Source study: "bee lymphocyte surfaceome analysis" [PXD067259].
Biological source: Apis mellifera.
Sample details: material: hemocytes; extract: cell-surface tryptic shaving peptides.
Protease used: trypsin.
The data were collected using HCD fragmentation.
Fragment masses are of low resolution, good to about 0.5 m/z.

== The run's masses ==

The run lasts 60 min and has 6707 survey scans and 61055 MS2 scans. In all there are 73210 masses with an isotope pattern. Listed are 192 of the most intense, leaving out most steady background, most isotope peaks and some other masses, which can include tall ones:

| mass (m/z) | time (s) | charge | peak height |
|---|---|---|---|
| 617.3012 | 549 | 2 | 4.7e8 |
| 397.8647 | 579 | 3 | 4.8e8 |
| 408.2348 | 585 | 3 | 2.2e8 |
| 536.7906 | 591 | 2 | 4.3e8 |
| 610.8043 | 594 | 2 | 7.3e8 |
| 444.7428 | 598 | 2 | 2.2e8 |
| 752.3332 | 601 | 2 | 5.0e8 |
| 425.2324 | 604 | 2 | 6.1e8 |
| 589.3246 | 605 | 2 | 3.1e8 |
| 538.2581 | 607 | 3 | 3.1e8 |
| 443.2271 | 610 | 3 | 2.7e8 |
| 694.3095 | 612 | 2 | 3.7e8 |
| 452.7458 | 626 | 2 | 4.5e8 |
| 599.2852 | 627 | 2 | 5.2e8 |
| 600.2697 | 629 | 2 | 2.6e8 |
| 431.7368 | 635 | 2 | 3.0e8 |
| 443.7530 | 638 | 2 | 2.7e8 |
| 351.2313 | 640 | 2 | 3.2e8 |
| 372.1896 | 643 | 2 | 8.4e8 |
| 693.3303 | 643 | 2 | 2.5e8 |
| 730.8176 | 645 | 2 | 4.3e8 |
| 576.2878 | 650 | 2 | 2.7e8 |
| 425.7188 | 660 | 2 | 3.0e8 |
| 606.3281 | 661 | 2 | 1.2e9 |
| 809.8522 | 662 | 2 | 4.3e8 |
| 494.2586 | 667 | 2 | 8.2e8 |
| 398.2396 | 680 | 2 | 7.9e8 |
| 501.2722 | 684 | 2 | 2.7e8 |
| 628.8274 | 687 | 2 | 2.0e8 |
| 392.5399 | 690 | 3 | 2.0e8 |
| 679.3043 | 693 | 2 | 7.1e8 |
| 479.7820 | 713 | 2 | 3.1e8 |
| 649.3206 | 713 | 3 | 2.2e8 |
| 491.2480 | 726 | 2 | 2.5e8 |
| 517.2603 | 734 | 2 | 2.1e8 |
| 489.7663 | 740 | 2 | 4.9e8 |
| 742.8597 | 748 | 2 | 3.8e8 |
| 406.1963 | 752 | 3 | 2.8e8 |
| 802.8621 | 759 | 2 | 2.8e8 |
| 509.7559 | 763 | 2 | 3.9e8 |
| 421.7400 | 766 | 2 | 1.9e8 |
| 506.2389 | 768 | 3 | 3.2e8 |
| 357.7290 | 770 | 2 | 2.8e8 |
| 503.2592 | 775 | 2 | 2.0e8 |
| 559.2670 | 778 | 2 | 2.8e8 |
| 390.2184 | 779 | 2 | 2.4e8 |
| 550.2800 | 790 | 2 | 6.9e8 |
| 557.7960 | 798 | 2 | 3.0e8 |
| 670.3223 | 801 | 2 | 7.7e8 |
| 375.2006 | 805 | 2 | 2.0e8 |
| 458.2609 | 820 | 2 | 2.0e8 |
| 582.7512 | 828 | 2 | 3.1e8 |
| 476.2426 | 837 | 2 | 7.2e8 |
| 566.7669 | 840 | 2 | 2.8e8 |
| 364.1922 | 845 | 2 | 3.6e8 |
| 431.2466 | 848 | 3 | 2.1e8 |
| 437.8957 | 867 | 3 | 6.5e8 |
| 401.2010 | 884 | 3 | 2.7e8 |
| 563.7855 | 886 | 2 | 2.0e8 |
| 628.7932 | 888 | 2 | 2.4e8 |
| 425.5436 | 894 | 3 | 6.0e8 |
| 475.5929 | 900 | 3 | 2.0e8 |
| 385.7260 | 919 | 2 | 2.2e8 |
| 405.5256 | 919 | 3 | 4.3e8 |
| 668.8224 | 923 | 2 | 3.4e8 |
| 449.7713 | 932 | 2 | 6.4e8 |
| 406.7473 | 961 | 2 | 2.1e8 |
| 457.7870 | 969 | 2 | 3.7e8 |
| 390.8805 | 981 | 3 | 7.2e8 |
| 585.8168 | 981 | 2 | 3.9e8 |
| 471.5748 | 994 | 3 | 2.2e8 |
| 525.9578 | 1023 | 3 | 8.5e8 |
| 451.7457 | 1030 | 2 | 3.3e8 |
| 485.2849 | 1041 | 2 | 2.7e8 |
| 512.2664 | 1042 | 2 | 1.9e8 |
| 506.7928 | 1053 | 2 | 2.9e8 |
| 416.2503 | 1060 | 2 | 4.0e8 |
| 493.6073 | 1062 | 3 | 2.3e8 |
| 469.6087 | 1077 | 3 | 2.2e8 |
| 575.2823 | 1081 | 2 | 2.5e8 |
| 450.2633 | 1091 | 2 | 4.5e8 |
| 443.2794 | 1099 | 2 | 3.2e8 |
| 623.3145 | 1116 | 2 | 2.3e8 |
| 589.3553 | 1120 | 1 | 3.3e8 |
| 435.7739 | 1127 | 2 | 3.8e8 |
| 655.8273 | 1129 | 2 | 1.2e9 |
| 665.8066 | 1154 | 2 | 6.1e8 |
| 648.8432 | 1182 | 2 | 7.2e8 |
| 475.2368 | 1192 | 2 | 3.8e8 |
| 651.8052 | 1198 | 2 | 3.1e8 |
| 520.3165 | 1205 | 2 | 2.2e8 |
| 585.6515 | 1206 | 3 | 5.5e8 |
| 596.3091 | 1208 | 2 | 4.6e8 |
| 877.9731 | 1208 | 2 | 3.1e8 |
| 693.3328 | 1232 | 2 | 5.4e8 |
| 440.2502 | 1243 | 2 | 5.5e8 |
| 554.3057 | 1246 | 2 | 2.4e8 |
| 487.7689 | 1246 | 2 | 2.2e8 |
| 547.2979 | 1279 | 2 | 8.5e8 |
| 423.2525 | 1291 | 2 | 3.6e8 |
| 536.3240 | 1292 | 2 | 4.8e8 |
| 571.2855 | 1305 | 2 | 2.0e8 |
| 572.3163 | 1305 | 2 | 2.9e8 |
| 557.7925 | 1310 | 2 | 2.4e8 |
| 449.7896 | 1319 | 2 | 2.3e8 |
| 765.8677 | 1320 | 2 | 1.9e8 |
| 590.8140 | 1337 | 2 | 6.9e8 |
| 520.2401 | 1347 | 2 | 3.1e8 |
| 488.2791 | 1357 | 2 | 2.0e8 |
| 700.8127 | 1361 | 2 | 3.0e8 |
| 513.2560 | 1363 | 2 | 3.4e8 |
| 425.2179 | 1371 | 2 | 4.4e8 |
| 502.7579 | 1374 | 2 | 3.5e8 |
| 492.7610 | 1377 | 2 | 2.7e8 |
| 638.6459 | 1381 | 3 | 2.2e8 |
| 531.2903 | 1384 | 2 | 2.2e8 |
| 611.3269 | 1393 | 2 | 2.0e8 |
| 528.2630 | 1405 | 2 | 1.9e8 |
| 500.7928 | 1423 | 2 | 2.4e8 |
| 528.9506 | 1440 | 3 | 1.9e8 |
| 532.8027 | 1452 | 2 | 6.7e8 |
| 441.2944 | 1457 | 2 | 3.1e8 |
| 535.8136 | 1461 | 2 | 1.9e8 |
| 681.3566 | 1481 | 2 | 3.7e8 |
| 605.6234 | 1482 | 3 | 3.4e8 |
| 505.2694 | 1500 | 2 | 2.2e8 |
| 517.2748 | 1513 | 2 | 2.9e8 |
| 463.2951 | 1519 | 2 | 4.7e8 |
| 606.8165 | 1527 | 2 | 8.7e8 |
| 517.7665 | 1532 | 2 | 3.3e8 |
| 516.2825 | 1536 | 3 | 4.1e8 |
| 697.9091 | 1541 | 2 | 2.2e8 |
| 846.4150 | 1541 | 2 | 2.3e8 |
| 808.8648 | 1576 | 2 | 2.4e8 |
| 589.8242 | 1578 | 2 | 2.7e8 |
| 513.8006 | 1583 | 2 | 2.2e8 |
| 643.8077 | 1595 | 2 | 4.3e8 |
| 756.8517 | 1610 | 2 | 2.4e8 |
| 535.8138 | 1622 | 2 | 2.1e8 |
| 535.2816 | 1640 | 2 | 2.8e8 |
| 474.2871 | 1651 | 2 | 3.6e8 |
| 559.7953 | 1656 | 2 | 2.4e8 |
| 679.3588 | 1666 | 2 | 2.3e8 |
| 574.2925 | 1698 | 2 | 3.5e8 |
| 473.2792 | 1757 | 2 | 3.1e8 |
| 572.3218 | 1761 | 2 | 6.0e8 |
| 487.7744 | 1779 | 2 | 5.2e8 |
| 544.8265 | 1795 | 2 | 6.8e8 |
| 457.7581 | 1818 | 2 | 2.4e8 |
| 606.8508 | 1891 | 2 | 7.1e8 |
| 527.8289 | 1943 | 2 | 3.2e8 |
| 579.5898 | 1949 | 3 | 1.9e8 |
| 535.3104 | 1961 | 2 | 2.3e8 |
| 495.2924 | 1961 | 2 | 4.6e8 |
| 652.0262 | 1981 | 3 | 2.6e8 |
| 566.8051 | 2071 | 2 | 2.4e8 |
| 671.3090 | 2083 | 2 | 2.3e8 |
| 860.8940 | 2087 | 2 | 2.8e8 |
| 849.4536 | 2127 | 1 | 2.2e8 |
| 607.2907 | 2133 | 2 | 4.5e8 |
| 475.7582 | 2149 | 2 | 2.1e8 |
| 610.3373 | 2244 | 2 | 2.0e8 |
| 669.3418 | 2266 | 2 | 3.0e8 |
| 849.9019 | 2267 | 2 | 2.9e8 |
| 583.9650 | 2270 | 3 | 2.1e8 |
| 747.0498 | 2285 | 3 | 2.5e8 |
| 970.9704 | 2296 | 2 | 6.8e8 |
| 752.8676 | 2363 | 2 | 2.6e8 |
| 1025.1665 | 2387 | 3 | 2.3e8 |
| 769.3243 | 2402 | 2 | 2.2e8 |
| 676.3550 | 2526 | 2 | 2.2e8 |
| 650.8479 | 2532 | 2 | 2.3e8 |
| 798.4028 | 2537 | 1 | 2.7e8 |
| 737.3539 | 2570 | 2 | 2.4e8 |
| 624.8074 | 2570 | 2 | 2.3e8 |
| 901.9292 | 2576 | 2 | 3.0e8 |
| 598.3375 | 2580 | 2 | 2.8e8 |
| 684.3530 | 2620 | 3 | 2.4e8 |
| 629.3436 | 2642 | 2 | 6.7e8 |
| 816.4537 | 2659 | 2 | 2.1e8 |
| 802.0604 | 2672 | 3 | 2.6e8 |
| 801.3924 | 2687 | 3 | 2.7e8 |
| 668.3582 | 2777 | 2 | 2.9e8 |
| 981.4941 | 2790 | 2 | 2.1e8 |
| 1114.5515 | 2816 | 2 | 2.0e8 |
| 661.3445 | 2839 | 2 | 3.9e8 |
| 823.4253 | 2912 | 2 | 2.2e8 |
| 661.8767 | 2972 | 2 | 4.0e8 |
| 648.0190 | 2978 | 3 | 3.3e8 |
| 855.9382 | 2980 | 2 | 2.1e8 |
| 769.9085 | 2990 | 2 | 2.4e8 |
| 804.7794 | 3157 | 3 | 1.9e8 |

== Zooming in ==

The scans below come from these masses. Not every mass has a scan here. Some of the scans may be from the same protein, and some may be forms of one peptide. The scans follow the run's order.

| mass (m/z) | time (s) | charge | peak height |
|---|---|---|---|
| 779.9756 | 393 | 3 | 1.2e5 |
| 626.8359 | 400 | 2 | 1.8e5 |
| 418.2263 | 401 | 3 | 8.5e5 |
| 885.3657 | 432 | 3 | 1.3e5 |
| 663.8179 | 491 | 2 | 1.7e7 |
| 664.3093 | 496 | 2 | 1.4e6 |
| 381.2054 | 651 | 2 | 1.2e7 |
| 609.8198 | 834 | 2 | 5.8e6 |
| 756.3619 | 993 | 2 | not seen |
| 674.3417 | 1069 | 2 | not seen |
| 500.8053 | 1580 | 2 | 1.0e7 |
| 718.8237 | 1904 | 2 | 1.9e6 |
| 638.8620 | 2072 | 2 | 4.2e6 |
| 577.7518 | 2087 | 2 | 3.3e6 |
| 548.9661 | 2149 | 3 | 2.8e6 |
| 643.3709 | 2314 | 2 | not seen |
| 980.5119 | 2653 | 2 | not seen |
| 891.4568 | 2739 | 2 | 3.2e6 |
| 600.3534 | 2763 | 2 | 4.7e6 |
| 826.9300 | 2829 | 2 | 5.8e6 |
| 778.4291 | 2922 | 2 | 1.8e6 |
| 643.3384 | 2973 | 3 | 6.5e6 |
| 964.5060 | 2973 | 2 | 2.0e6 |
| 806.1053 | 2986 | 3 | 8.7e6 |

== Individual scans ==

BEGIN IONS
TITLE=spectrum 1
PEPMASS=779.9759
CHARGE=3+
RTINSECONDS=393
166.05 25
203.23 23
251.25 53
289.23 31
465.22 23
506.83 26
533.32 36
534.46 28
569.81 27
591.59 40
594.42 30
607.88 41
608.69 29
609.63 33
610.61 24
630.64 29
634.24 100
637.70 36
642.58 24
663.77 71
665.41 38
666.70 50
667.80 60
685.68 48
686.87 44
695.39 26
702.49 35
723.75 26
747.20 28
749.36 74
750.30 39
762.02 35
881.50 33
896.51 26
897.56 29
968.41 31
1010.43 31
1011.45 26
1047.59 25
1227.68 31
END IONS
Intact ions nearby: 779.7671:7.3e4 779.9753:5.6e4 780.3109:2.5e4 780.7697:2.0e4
Interpreted peaks: 634.24 is y5; 749.36 is y6; 251.25 is b2; 685.68 is y12 2+; 750.30 is y6 iso1; 533.32 is y4; 881.50 is b9; 289.23 is y2; 968.41 is b10; 1010.43 is y8; 1227.68 is b13; 896.51 is y7
Leading candidate: LHTGNEDGGSGSDTNM[+15.9949]DTDENR
Assignment confidence: 90%

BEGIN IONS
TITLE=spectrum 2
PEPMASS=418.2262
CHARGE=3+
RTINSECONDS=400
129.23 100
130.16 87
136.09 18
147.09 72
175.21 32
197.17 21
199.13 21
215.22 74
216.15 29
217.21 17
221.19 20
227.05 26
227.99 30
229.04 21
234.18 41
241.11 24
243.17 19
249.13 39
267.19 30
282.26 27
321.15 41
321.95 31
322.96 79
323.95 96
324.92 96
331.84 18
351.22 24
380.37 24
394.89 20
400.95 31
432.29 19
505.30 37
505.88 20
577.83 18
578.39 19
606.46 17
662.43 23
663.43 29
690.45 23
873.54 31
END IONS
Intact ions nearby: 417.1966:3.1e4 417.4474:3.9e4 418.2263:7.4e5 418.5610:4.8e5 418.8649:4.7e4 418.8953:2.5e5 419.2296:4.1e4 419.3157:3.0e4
Interpreted peaks: 129.23 is y1-H2O; 215.22 is a2; 147.09 is y1; 234.18 is y2; 321.15 is y3; 873.54 is y8; 282.26 is y5 2+; 380.37 is b3; 690.45 is b6; 505.88 is y9 2+; 243.17 is b2; 432.29 is y4-H2O
Leading candidate: IEHGRPIESSK
Assignment confidence: 99%

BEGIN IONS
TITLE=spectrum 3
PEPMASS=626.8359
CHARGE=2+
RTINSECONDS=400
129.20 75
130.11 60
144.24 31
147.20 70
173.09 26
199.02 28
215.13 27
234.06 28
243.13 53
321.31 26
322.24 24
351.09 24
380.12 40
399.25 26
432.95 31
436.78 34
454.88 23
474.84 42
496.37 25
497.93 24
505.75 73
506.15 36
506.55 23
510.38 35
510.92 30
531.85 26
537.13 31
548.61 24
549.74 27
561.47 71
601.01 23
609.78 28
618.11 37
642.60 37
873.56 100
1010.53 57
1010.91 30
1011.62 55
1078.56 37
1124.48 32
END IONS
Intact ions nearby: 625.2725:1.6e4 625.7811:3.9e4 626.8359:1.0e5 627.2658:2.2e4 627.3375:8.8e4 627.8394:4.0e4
The same neutral mass as scan 2, in a different charge state and at about the same time. Shared peaks include scan 2's b2, b3, y1, y2, y3, y8 and y9 2+.
Interpreted peaks: 873.56 is y8; 129.20 is y1-H2O; 505.75 is y9 2+; 147.20 is y1; 1010.53 is y9; 243.13 is b2; 380.12 is b3; 618.11 is prec-H2O 2+; 510.38 is b9 2+; 234.06 is y2; 215.13 is a2; 321.31 is y3
Leading candidate: IEHGRPIESSK
Assignment confidence: 99%

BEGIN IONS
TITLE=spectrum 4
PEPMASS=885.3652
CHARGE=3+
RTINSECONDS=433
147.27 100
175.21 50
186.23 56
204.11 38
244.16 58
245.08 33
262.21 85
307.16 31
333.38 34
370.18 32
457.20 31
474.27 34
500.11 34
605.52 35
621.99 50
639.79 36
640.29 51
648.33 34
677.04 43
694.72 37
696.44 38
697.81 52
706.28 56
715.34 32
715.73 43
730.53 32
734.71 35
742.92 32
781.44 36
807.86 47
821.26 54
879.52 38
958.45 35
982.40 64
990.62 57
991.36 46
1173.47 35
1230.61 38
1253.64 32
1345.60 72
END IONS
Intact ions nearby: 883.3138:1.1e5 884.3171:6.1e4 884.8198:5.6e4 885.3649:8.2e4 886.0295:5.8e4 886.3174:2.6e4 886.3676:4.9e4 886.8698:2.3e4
Interpreted peaks: 147.27 is a2; 262.21 is y2; 990.62 is y19 2+; 706.28 is y6; 821.26 is y7; 175.21 is y1 or b2; 1230.61 is y11; 879.52 is prec-H2O 3+; 958.45 is y8; 1173.47 is y10
Leading candidate: SSDQSGLSSSASSENGSQHDSNQDSR
Assignment confidence: 90%

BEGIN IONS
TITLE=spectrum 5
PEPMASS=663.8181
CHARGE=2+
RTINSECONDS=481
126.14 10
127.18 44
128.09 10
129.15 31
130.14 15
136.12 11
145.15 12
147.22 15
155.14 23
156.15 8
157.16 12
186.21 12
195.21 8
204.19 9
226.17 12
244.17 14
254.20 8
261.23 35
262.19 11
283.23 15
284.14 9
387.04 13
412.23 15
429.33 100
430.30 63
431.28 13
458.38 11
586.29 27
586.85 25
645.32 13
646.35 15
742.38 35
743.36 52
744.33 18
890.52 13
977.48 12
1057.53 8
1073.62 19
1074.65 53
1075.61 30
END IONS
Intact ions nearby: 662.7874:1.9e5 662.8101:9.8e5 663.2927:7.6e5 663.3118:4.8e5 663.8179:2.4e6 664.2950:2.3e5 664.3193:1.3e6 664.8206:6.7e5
Interpreted peaks: 429.33 is y4; 261.23 is y2; 129.15 is a2; 1073.62 is y11; 147.22 is y1; 412.23 is y4-NH3; 244.17 is y2-NH3; 226.17 is a3; 157.16 is b2; 977.48 is b11-H2O; 254.20 is b3
Leading candidate: VGPPSSGNSDPANK
Assignment confidence: 90%

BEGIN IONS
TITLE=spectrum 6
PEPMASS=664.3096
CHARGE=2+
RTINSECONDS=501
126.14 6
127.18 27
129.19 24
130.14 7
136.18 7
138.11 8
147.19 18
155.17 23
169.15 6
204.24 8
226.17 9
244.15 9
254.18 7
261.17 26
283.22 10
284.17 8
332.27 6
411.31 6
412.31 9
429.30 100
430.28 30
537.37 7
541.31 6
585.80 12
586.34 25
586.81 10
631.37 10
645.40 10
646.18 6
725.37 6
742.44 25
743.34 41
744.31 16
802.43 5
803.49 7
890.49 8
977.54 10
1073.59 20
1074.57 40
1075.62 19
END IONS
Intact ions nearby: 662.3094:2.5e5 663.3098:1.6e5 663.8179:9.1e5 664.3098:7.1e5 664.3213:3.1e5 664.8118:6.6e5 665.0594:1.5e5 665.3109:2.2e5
Against scan 5, this peptide measures about 0.98 Da heavier. The peaks in common include that scan's b3, y1, y2 and y4.
Interpreted peaks: 429.30 is y4; 1074.57 is y11; 430.28 is y4 iso1; 261.17 is y2; 586.34 is y12 2+; 129.19 is a2 or y1-H2O; 1075.62 is y11 iso1; 147.19 is y1; 631.37 is y6; 977.54 is y10; 412.31 is y4-NH3; 244.15 is y2-NH3; 226.17 is a3; 890.49 is y9; 803.49 is y8; 254.18 is b3; 411.31 is y4-H2O; 332.27 is y3
Leading candidate: VGPPSSGN[+0.9840]SDPANK
Assignment confidence: 95%

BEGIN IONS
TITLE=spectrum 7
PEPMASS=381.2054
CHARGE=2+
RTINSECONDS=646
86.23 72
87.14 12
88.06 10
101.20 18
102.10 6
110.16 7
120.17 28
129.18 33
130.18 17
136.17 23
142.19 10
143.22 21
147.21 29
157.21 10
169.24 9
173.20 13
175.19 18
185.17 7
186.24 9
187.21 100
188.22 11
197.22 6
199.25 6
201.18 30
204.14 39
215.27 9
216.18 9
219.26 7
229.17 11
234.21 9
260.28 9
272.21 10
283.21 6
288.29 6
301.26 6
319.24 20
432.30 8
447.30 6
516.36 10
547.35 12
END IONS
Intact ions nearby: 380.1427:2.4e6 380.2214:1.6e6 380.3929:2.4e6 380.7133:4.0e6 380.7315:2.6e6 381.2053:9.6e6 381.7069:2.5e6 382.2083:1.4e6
Interpreted peaks: 187.21 is a2; 86.23 is immonium L/I; 204.14 is y2; 129.18 is y1-H2O; 147.21 is y1; 319.24 is y3; 547.35 is y5; 215.27 is b2; 186.24 is y2-H2O; 432.30 is y4; 197.22 is b2-H2O; 301.26 is y3-H2O
Leading candidate: TIDLDGK
Assignment confidence: 65%
Also possible: TLDIDGK [25%]

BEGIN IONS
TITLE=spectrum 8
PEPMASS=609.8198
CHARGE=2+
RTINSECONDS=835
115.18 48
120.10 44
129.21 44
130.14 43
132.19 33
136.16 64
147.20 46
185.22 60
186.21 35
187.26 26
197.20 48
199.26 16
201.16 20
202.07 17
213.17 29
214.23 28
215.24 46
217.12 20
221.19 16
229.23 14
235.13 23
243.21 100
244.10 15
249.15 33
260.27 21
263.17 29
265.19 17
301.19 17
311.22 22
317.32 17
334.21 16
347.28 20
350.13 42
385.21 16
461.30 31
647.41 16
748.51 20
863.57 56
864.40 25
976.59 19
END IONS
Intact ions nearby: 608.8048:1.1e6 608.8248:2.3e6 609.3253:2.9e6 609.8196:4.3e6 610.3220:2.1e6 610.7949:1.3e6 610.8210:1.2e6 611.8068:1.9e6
Interpreted peaks: 243.21 is b3; 863.57 is y8; 115.18 is b2; 147.20 is y1; 215.24 is a3; 129.21 is y1-H2O; 461.30 is y4; 864.40 is y8 iso1; 260.27 is y2; 347.28 is y3; 748.51 is y7; 976.59 is y9; 647.41 is y6
Leading candidate: GGQIDTSVNSIK
Assignment confidence: 99%

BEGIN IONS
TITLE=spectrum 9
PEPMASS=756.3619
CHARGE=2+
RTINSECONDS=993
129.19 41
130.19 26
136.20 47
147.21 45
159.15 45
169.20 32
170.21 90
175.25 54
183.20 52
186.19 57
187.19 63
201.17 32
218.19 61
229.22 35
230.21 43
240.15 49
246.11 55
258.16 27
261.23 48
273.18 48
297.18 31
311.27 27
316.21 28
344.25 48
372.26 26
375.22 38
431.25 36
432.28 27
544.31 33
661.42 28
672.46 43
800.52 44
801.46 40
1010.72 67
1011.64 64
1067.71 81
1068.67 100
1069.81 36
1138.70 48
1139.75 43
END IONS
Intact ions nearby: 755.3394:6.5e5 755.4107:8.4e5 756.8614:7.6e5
Interpreted peaks: 218.19 is a2; 246.11 is b2; 136.20 is immonium Y; 147.21 is y1; 129.19 is y1-H2O; 375.22 is b3; 661.42 is y6
Leading candidate: NMEQANYATQTLK
Assignment confidence: 65%
Also possible: IDSESENLYSQVK [15%]

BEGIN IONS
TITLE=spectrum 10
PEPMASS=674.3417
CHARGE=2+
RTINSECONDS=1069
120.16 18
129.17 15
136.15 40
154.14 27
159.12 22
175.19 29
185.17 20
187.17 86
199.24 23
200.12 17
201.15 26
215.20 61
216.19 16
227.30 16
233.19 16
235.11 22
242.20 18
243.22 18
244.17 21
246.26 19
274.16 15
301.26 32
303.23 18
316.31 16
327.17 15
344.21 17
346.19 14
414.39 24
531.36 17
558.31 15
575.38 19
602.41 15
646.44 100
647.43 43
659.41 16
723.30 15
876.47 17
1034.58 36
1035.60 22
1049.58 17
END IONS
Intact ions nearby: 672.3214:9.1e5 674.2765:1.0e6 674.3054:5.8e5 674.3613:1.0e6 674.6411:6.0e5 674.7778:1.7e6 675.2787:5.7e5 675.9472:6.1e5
Interpreted peaks: 187.17 is a2; 215.20 is b2; 1034.58 is y9; 175.19 is y1; 1035.60 is y9 iso1; 531.36 is y4; 876.47 is y7
Leading candidate: TLVSAESEELNR
Assignment confidence: 75%

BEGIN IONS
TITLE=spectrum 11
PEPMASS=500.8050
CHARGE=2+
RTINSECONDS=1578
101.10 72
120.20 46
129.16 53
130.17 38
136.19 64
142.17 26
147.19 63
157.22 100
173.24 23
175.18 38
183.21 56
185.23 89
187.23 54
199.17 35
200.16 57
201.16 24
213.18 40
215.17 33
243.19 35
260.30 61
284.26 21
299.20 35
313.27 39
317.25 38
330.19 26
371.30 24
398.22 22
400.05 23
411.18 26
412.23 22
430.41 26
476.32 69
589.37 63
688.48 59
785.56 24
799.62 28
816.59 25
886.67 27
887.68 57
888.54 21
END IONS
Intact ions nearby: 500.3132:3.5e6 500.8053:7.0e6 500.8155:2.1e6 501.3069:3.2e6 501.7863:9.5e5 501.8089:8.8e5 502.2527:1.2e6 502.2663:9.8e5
Interpreted peaks: 157.22 is a2; 185.23 is b2; 147.19 is y1; 260.30 is y2; 688.48 is y6; 887.68 is y8; 129.16 is y1-H2O; 313.27 is b3; 799.62 is y7-NH3; 816.59 is y7; 371.30 is y3-H2O or b7 2+; 400.05 is y7-H2O 2+; 888.54 is y8 iso1
Leading candidate: IAKLDAELK
Assignment confidence: 80%

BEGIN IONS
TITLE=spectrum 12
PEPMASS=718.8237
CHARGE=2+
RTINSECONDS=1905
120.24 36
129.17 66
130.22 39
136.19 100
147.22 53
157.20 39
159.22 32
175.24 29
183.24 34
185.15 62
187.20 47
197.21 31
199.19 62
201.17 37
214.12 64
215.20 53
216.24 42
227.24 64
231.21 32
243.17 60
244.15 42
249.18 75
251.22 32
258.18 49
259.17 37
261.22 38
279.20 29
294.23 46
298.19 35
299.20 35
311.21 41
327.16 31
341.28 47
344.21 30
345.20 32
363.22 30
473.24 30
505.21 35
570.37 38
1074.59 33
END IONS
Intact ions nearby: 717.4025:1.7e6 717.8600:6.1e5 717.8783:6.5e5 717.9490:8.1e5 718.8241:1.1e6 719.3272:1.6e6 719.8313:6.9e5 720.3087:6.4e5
Interpreted peaks: 136.19 is immonium Y; 249.18 is b2; 129.17 is y1-H2O; 147.22 is y1; 294.23 is y2; 570.37 is y4; 120.24 is immonium F; 1074.59 is y8; 345.20 is b3-H2O; 231.21 is b2-H2O; 363.22 is b3
Leading candidate: TM[+15.9949]NPEYDYLFK
Assignment confidence: 99%

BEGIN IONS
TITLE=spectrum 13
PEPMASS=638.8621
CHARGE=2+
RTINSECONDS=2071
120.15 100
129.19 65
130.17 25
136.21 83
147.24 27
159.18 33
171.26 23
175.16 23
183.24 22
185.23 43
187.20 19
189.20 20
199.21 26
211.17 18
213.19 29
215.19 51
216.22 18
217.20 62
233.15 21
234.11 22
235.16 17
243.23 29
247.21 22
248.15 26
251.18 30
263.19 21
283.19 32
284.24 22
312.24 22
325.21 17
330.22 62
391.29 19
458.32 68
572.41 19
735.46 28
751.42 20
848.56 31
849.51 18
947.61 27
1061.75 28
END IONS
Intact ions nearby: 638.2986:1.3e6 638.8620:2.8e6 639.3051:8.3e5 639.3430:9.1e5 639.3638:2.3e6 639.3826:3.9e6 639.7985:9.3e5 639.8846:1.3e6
Interpreted peaks: 136.21 is immonium Y; 458.32 is y4; 129.19 is y1-H2O; 217.20 is b2; 330.22 is b3; 848.56 is y7; 735.46 is y6; 147.24 is y1; 947.61 is y8; 248.15 is y2; 199.21 is b2-H2O; 312.24 is b3-H2O; 189.20 is a2; 572.41 is y5; 849.51 is y7 iso1
Leading candidate: TDIVIYNPITK
Assignment confidence: 99%

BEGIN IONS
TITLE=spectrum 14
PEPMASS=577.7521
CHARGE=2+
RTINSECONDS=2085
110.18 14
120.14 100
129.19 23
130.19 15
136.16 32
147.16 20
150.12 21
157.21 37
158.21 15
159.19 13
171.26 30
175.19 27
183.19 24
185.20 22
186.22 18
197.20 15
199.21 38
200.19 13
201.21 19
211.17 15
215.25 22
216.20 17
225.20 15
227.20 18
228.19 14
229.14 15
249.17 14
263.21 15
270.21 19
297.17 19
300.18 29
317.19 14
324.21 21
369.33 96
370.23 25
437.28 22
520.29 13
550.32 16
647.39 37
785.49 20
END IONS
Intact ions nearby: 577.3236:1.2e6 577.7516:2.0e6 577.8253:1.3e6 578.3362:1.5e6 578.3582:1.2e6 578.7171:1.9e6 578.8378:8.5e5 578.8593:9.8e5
Interpreted peaks: 120.14 is immonium F; 300.18 is b3-NH3; 150.12 is y1; 297.17 is y2; 317.19 is b3
Leading candidate: NAMNVEQAFM
Assignment confidence: 40%

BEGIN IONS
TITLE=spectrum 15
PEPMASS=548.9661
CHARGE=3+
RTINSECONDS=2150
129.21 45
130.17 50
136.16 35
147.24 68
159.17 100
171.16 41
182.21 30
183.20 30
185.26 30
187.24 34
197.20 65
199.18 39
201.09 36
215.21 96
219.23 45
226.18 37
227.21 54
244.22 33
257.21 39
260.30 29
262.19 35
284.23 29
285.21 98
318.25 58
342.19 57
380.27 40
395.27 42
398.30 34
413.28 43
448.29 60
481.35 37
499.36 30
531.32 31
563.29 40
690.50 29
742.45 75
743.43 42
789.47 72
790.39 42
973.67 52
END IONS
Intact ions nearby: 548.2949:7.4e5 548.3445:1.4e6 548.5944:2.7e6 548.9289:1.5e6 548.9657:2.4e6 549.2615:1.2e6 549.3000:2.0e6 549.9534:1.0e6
Interpreted peaks: 159.17 is immonium W; 215.21 is a2; 789.47 is y7; 147.24 is y1; 448.29 is y4; 973.67 is y9; 129.21 is y1-H2O; 395.27 is y7 2+; 790.39 is y7 iso1; 690.50 is y6; 260.30 is y2
Leading candidate: ELWDKPSVEISTLK
Assignment confidence: 80%

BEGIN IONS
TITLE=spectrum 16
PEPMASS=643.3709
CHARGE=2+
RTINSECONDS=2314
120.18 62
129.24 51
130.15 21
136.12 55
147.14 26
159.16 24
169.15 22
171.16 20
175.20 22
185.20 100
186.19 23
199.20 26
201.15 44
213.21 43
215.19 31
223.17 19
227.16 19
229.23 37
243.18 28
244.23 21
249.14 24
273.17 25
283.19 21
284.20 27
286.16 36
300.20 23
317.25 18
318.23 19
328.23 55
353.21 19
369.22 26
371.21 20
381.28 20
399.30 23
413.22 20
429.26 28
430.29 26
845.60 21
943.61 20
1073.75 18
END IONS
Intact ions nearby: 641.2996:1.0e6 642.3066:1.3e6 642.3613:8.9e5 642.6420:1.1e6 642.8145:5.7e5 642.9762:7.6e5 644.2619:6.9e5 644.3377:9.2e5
Interpreted peaks: 185.20 is a2; 328.23 is b3; 129.24 is y1-H2O; 213.21 is b2; 229.23 is y2-NH3; 147.14 is y1; 300.20 is a3 or y3-NH3; 845.60 is y8; 413.22 is a4; 1073.75 is y10; 317.25 is y3
Leading candidate: VIDIEAVTQAVK
Assignment confidence: 80%

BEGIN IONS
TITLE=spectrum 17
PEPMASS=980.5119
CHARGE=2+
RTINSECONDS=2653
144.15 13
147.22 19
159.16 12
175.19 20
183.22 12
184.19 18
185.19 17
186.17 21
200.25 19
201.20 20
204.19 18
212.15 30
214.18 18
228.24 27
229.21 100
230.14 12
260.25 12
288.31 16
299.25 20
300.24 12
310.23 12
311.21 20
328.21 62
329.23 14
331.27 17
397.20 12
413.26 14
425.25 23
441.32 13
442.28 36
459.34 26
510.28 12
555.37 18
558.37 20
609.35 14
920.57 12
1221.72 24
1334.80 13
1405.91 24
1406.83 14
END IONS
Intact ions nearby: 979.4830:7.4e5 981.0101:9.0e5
Interpreted peaks: 229.21 is b2; 328.21 is b3; 442.28 is b4; 212.15 is b2-NH3; 459.34 is y4; 1221.72 is y11; 1405.91 is y13; 425.25 is b4-NH3; 201.20 is a2; 558.37 is y5; 311.21 is b3-NH3; 147.22 is y1; 555.37 is b5; 331.27 is y3; 609.35 is b6-NH3; 1406.83 is y13 iso1; 441.32 is y4-H2O; 1334.80 is y12; 920.57 is y8; 260.25 is y2; 310.23 is b3-H2O
Leading candidate: NNVNIALADDFNTVQAIK
Assignment confidence: 99%

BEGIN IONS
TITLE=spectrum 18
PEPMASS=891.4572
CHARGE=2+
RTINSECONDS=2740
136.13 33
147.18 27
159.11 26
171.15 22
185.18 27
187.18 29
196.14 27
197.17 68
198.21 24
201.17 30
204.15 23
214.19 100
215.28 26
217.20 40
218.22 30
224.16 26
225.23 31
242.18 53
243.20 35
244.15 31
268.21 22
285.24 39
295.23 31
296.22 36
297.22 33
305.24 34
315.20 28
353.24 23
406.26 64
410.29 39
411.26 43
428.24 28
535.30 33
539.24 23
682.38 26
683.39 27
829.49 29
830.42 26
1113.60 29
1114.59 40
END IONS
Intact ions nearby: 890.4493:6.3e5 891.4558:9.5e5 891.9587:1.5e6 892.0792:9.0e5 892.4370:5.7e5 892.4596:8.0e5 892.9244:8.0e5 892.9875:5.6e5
Interpreted peaks: 214.19 is a2; 406.26 is y4; 242.18 is b2; 411.26 is b4-NH3; 410.29 is b4-H2O; 285.24 is a3; 296.22 is b3-NH3; 305.24 is y3; 535.30 is y5; 225.23 is b2-NH3; 295.23 is b3-H2O; 218.22 is y2; 201.17 is y2-NH3; 1113.60 is y10; 829.49 is y7; 428.24 is b4; 147.18 is y1; 224.16 is b2-H2O; 682.38 is y6; 539.24 is b5-NH3
Leading candidate: QLADQLGVQFFETSAK
Assignment confidence: 99%

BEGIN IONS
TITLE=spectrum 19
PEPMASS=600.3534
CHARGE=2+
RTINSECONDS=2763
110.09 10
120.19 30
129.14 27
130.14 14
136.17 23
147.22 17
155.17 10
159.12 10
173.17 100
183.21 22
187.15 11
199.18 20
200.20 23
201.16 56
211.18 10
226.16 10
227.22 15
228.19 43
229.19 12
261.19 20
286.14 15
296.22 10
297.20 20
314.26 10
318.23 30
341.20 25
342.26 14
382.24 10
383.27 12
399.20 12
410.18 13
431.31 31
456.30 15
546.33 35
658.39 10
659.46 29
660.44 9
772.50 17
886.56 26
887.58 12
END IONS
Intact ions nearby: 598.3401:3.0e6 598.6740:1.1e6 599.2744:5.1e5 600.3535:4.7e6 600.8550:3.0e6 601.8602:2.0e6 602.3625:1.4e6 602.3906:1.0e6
Interpreted peaks: 173.17 is a2; 201.16 is b2; 546.33 is y5; 431.31 is y4; 318.23 is y3; 659.46 is y6; 129.14 is y1-H2O; 886.56 is y8; 183.21 is b2-H2O; 261.19 is y2; 772.50 is y7; 147.22 is y1; 887.58 is y8 iso1; 314.26 is b3; 296.22 is b3-H2O; 660.44 is y6 iso1
Leading candidate: SLINLIDIGNK
Assignment confidence: 99%

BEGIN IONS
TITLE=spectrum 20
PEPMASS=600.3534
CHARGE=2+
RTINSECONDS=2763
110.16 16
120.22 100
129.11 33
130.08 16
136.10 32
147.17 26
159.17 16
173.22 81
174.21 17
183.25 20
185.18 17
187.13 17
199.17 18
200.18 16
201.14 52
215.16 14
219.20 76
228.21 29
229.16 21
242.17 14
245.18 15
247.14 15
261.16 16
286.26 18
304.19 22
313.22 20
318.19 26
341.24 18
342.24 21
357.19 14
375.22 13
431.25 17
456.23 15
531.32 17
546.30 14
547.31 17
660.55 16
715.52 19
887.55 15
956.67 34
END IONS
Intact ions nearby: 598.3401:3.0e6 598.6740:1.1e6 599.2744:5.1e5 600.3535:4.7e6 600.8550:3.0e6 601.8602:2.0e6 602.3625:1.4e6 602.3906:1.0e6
Same precursor as scan 19 and at about the same time. Recurring here: scan 19's b2, y1, y2, y3, y4 and y5.
Interpreted peaks: 173.22 is a2; 201.14 is b2; 129.11 is y1-H2O; 318.19 is y3; 147.17 is y1; 183.25 is b2-H2O; 286.26 is a3; 431.25 is y4; 261.16 is y2; 546.30 is y5
Leading candidate: SLINLIDIGNK
Assignment confidence: 99%

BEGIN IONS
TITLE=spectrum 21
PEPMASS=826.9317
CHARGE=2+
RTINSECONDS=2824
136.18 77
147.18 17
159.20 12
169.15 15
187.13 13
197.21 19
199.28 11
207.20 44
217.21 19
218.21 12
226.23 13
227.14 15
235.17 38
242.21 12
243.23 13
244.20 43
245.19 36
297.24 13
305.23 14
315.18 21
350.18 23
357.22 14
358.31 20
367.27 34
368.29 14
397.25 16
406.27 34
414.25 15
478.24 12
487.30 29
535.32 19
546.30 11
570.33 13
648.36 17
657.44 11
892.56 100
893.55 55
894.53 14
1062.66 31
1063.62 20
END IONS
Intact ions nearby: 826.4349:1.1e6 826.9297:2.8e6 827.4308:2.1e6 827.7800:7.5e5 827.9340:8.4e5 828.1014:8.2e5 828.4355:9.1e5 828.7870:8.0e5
Interpreted peaks: 892.56 is y8; 893.55 is y8 iso1; 207.20 is a2; 235.17 is b2; 406.27 is y4; 1062.66 is y10; 350.18 is b3; 1063.62 is y10 iso1; 535.32 is y5; 217.21 is b2-H2O; 147.18 is y1; 648.36 is b6 or y6; 305.23 is y3; 478.24 is b4; 218.21 is y2
Leading candidate: YADQLGIPFLETSAK
Assignment confidence: 99%

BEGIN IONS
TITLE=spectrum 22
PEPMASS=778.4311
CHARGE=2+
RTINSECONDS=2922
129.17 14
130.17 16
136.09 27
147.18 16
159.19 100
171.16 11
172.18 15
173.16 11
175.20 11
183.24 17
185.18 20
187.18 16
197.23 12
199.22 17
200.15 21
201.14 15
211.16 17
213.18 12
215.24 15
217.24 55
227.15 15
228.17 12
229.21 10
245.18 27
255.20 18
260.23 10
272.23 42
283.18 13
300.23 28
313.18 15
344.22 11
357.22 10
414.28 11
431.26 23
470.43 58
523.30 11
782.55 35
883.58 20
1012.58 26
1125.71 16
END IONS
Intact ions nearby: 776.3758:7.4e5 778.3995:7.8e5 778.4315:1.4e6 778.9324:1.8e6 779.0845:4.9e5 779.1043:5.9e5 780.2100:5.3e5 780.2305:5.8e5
Interpreted peaks: 159.19 is immonium W; 470.43 is y4; 217.24 is a2; 782.55 is y7; 245.18 is b2; 1012.58 is y9; 431.26 is b3; 883.58 is y8; 147.18 is y1; 130.17 is y1-NH3; 1125.71 is y10; 227.15 is b2-H2O; 129.17 is y1-H2O; 414.28 is b3-NH3; 260.23 is y2
Leading candidate: MIWLETPTNPLLK
Assignment confidence: 99%

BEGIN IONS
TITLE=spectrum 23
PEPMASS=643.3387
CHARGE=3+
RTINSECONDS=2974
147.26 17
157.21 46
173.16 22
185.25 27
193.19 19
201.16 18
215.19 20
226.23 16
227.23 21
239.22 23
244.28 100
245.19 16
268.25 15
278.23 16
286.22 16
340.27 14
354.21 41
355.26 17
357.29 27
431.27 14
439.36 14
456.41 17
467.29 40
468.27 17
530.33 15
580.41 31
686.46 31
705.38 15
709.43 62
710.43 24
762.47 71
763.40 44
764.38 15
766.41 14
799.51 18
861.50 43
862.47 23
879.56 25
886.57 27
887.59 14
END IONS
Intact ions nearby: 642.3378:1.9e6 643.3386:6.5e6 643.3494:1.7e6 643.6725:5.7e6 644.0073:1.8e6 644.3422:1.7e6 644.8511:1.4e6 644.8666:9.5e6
Interpreted peaks: 244.28 is y2; 709.43 is b6; 861.50 is b8-H2O; 354.21 is b3; 467.29 is b4; 580.41 is b5; 686.46 is y6; 886.57 is y8; 357.29 is y3; 879.56 is b8; 710.43 is b6 iso1; 239.22 is b2; 862.47 is b8-H2O iso1; 227.23 is y2-NH3; 799.51 is y7; 468.27 is b4 iso1; 147.26 is y1; 456.41 is y4; 226.23 is y2-H2O; 286.22 is y5 2+; 887.59 is y8 iso1; 431.27 is b8-H2O 2+; 439.36 is y4-NH3 or a4; 340.27 is y3-NH3
Leading candidate: THDILEIGYSLDDVLPK
Assignment confidence: 99%

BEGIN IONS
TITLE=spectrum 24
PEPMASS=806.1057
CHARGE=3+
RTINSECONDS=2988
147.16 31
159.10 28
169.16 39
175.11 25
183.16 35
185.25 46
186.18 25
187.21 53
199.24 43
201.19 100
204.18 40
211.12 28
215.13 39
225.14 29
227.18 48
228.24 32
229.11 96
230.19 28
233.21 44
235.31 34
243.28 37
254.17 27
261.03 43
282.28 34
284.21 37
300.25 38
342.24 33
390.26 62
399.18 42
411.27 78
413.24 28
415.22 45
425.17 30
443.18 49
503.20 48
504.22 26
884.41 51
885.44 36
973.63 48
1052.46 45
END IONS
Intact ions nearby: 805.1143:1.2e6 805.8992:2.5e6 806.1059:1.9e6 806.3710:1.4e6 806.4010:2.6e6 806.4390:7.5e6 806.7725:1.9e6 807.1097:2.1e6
Interpreted peaks: 201.19 is a2; 229.11 is b2; 973.63 is y9; 399.18 is b4; 342.24 is b3; 147.16 is y1; 159.10 is immonium W; 211.12 is b2-H2O
Leading candidate: VELGIPYELWDKPSVEISTLK
Assignment confidence: 90%

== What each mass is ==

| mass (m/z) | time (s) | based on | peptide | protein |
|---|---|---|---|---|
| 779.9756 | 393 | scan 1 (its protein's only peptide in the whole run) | LHTGNEDGGSGSDTNM[+15.9949]DTDENR | E3 ubiquitin-protein ligase TRIP12 (A0A7M7SPA7) (rests on one peptide) |
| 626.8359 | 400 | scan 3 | IEHGRPIESSK | Ras-related protein Rab-1A (A0A7M7GSN5) |
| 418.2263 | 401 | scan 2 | IEHGRPIESSK | Ras-related protein Rab-1A (A0A7M7GSN5) |
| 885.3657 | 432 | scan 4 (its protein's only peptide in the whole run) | SSDQSGLSSSASSENGSQHDSNQDSR | YY1-associated factor 2 (A0A7M7SRB6) (rests on one peptide) |
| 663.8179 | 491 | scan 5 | VGPPSSGNSDPANK | Ras-related protein Rab-1A (A0A7M7GSN5) |
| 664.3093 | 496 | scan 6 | VGPPSSGN[+0.9840]SDPANK | Ras-related protein Rab-1A (A0A7M7GSN5) |
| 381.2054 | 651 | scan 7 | TIDLDGK (I or L uncertain) | Ras-related protein Rab-1A (A0A7M7GSN5) |
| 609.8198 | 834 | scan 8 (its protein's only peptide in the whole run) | GGQIDTSVNSIK | Nucleolar and coiled-body phosphoprotein 1 isoform X3 (A0A7M7LNT4) (rests on one peptide) |
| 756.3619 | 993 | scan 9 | NMEQANYATQTLK (uncertain) | Charged multivesicular body protein 5 (A0A7M7R352), if the peptide is right |
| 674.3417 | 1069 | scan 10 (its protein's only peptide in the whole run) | TLVSAESEELNR (uncertain) | Mediator of RNA polymerase II transcription subunit 23 (A0A7M7L6M3), if the peptide is right (rests on one peptide) |
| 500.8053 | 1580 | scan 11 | IAKLDAELK (uncertain) | Charged multivesicular body protein 5 (A0A7M7R352), if the peptide is right |
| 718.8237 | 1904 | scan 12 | TM[+15.9949]NPEYDYLFK | Ras-related protein Rab-1A (A0A7M7GSN5) |
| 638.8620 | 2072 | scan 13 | TDIVIYNPITK | cysteine--tRNA ligase (A0A7M7L518) |
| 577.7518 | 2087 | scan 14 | NAMNVEQAFM (only a guess) | Ras-related protein Rab-1A (A0A7M7GSN5), if the peptide is right |
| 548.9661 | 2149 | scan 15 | ELWDKPSVEISTLK (uncertain) | Protein canopy homolog 3 (A0A7M7SRN3), if the peptide is right |
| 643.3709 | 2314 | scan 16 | VIDIEAVTQAVK (uncertain) | cystathionine gamma-lyase (A0A7M7LNL1), if the peptide is right |
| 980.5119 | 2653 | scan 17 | NNVNIALADDFNTVQAIK | cysteine--tRNA ligase (A0A7M7L518) |
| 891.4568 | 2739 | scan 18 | QLADQLGVQFFETSAK | a variant or close relative of Ras-related protein Rab-1A (A0A7M7GSN5) |
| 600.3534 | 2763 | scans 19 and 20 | SLINLIDIGNK | cysteine--tRNA ligase (A0A7M7L518) |
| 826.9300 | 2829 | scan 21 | YADQLGIPFLETSAK | Ras-related protein Rab-1A (A0A7M7GSN5) |
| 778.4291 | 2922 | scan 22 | MIWLETPTNPLLK | cystathionine gamma-lyase (A0A7M7LNL1) |
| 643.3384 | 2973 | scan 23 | THDILEIGYSLDDVLPK | Protein canopy homolog 3 (A0A7M7SRN3) |
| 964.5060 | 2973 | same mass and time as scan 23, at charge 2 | THDILEIGYSLDDVLPK | Protein canopy homolog 3 (A0A7M7SRN3) |
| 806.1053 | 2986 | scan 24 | VELGIPYELWDKPSVEISTLK | Protein canopy homolog 3 (A0A7M7SRN3) |

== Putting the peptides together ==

- Scans 2, 3, 5, 6, 7, 12, 18 and 21: 6 peptides of Ras-related protein Rab-1A (102654987, A0A7M7GSN5) or of its close relatives. Scan 14 may belong here too.
- Scans 13, 17, 19 and 20: 3 peptides of cysteine--tRNA ligase (LOC725909, A0A7M7L518). These scans cover residues 41-51 and 388-416 of its 522 residues.
- Scans 23 and 24: 2 peptides of Protein canopy homolog 3 (LOC113219230, A0A7M7SRN3). These scans cover residues 54-70 and 129-149 of its 229 residues. Scan 15 may belong here too.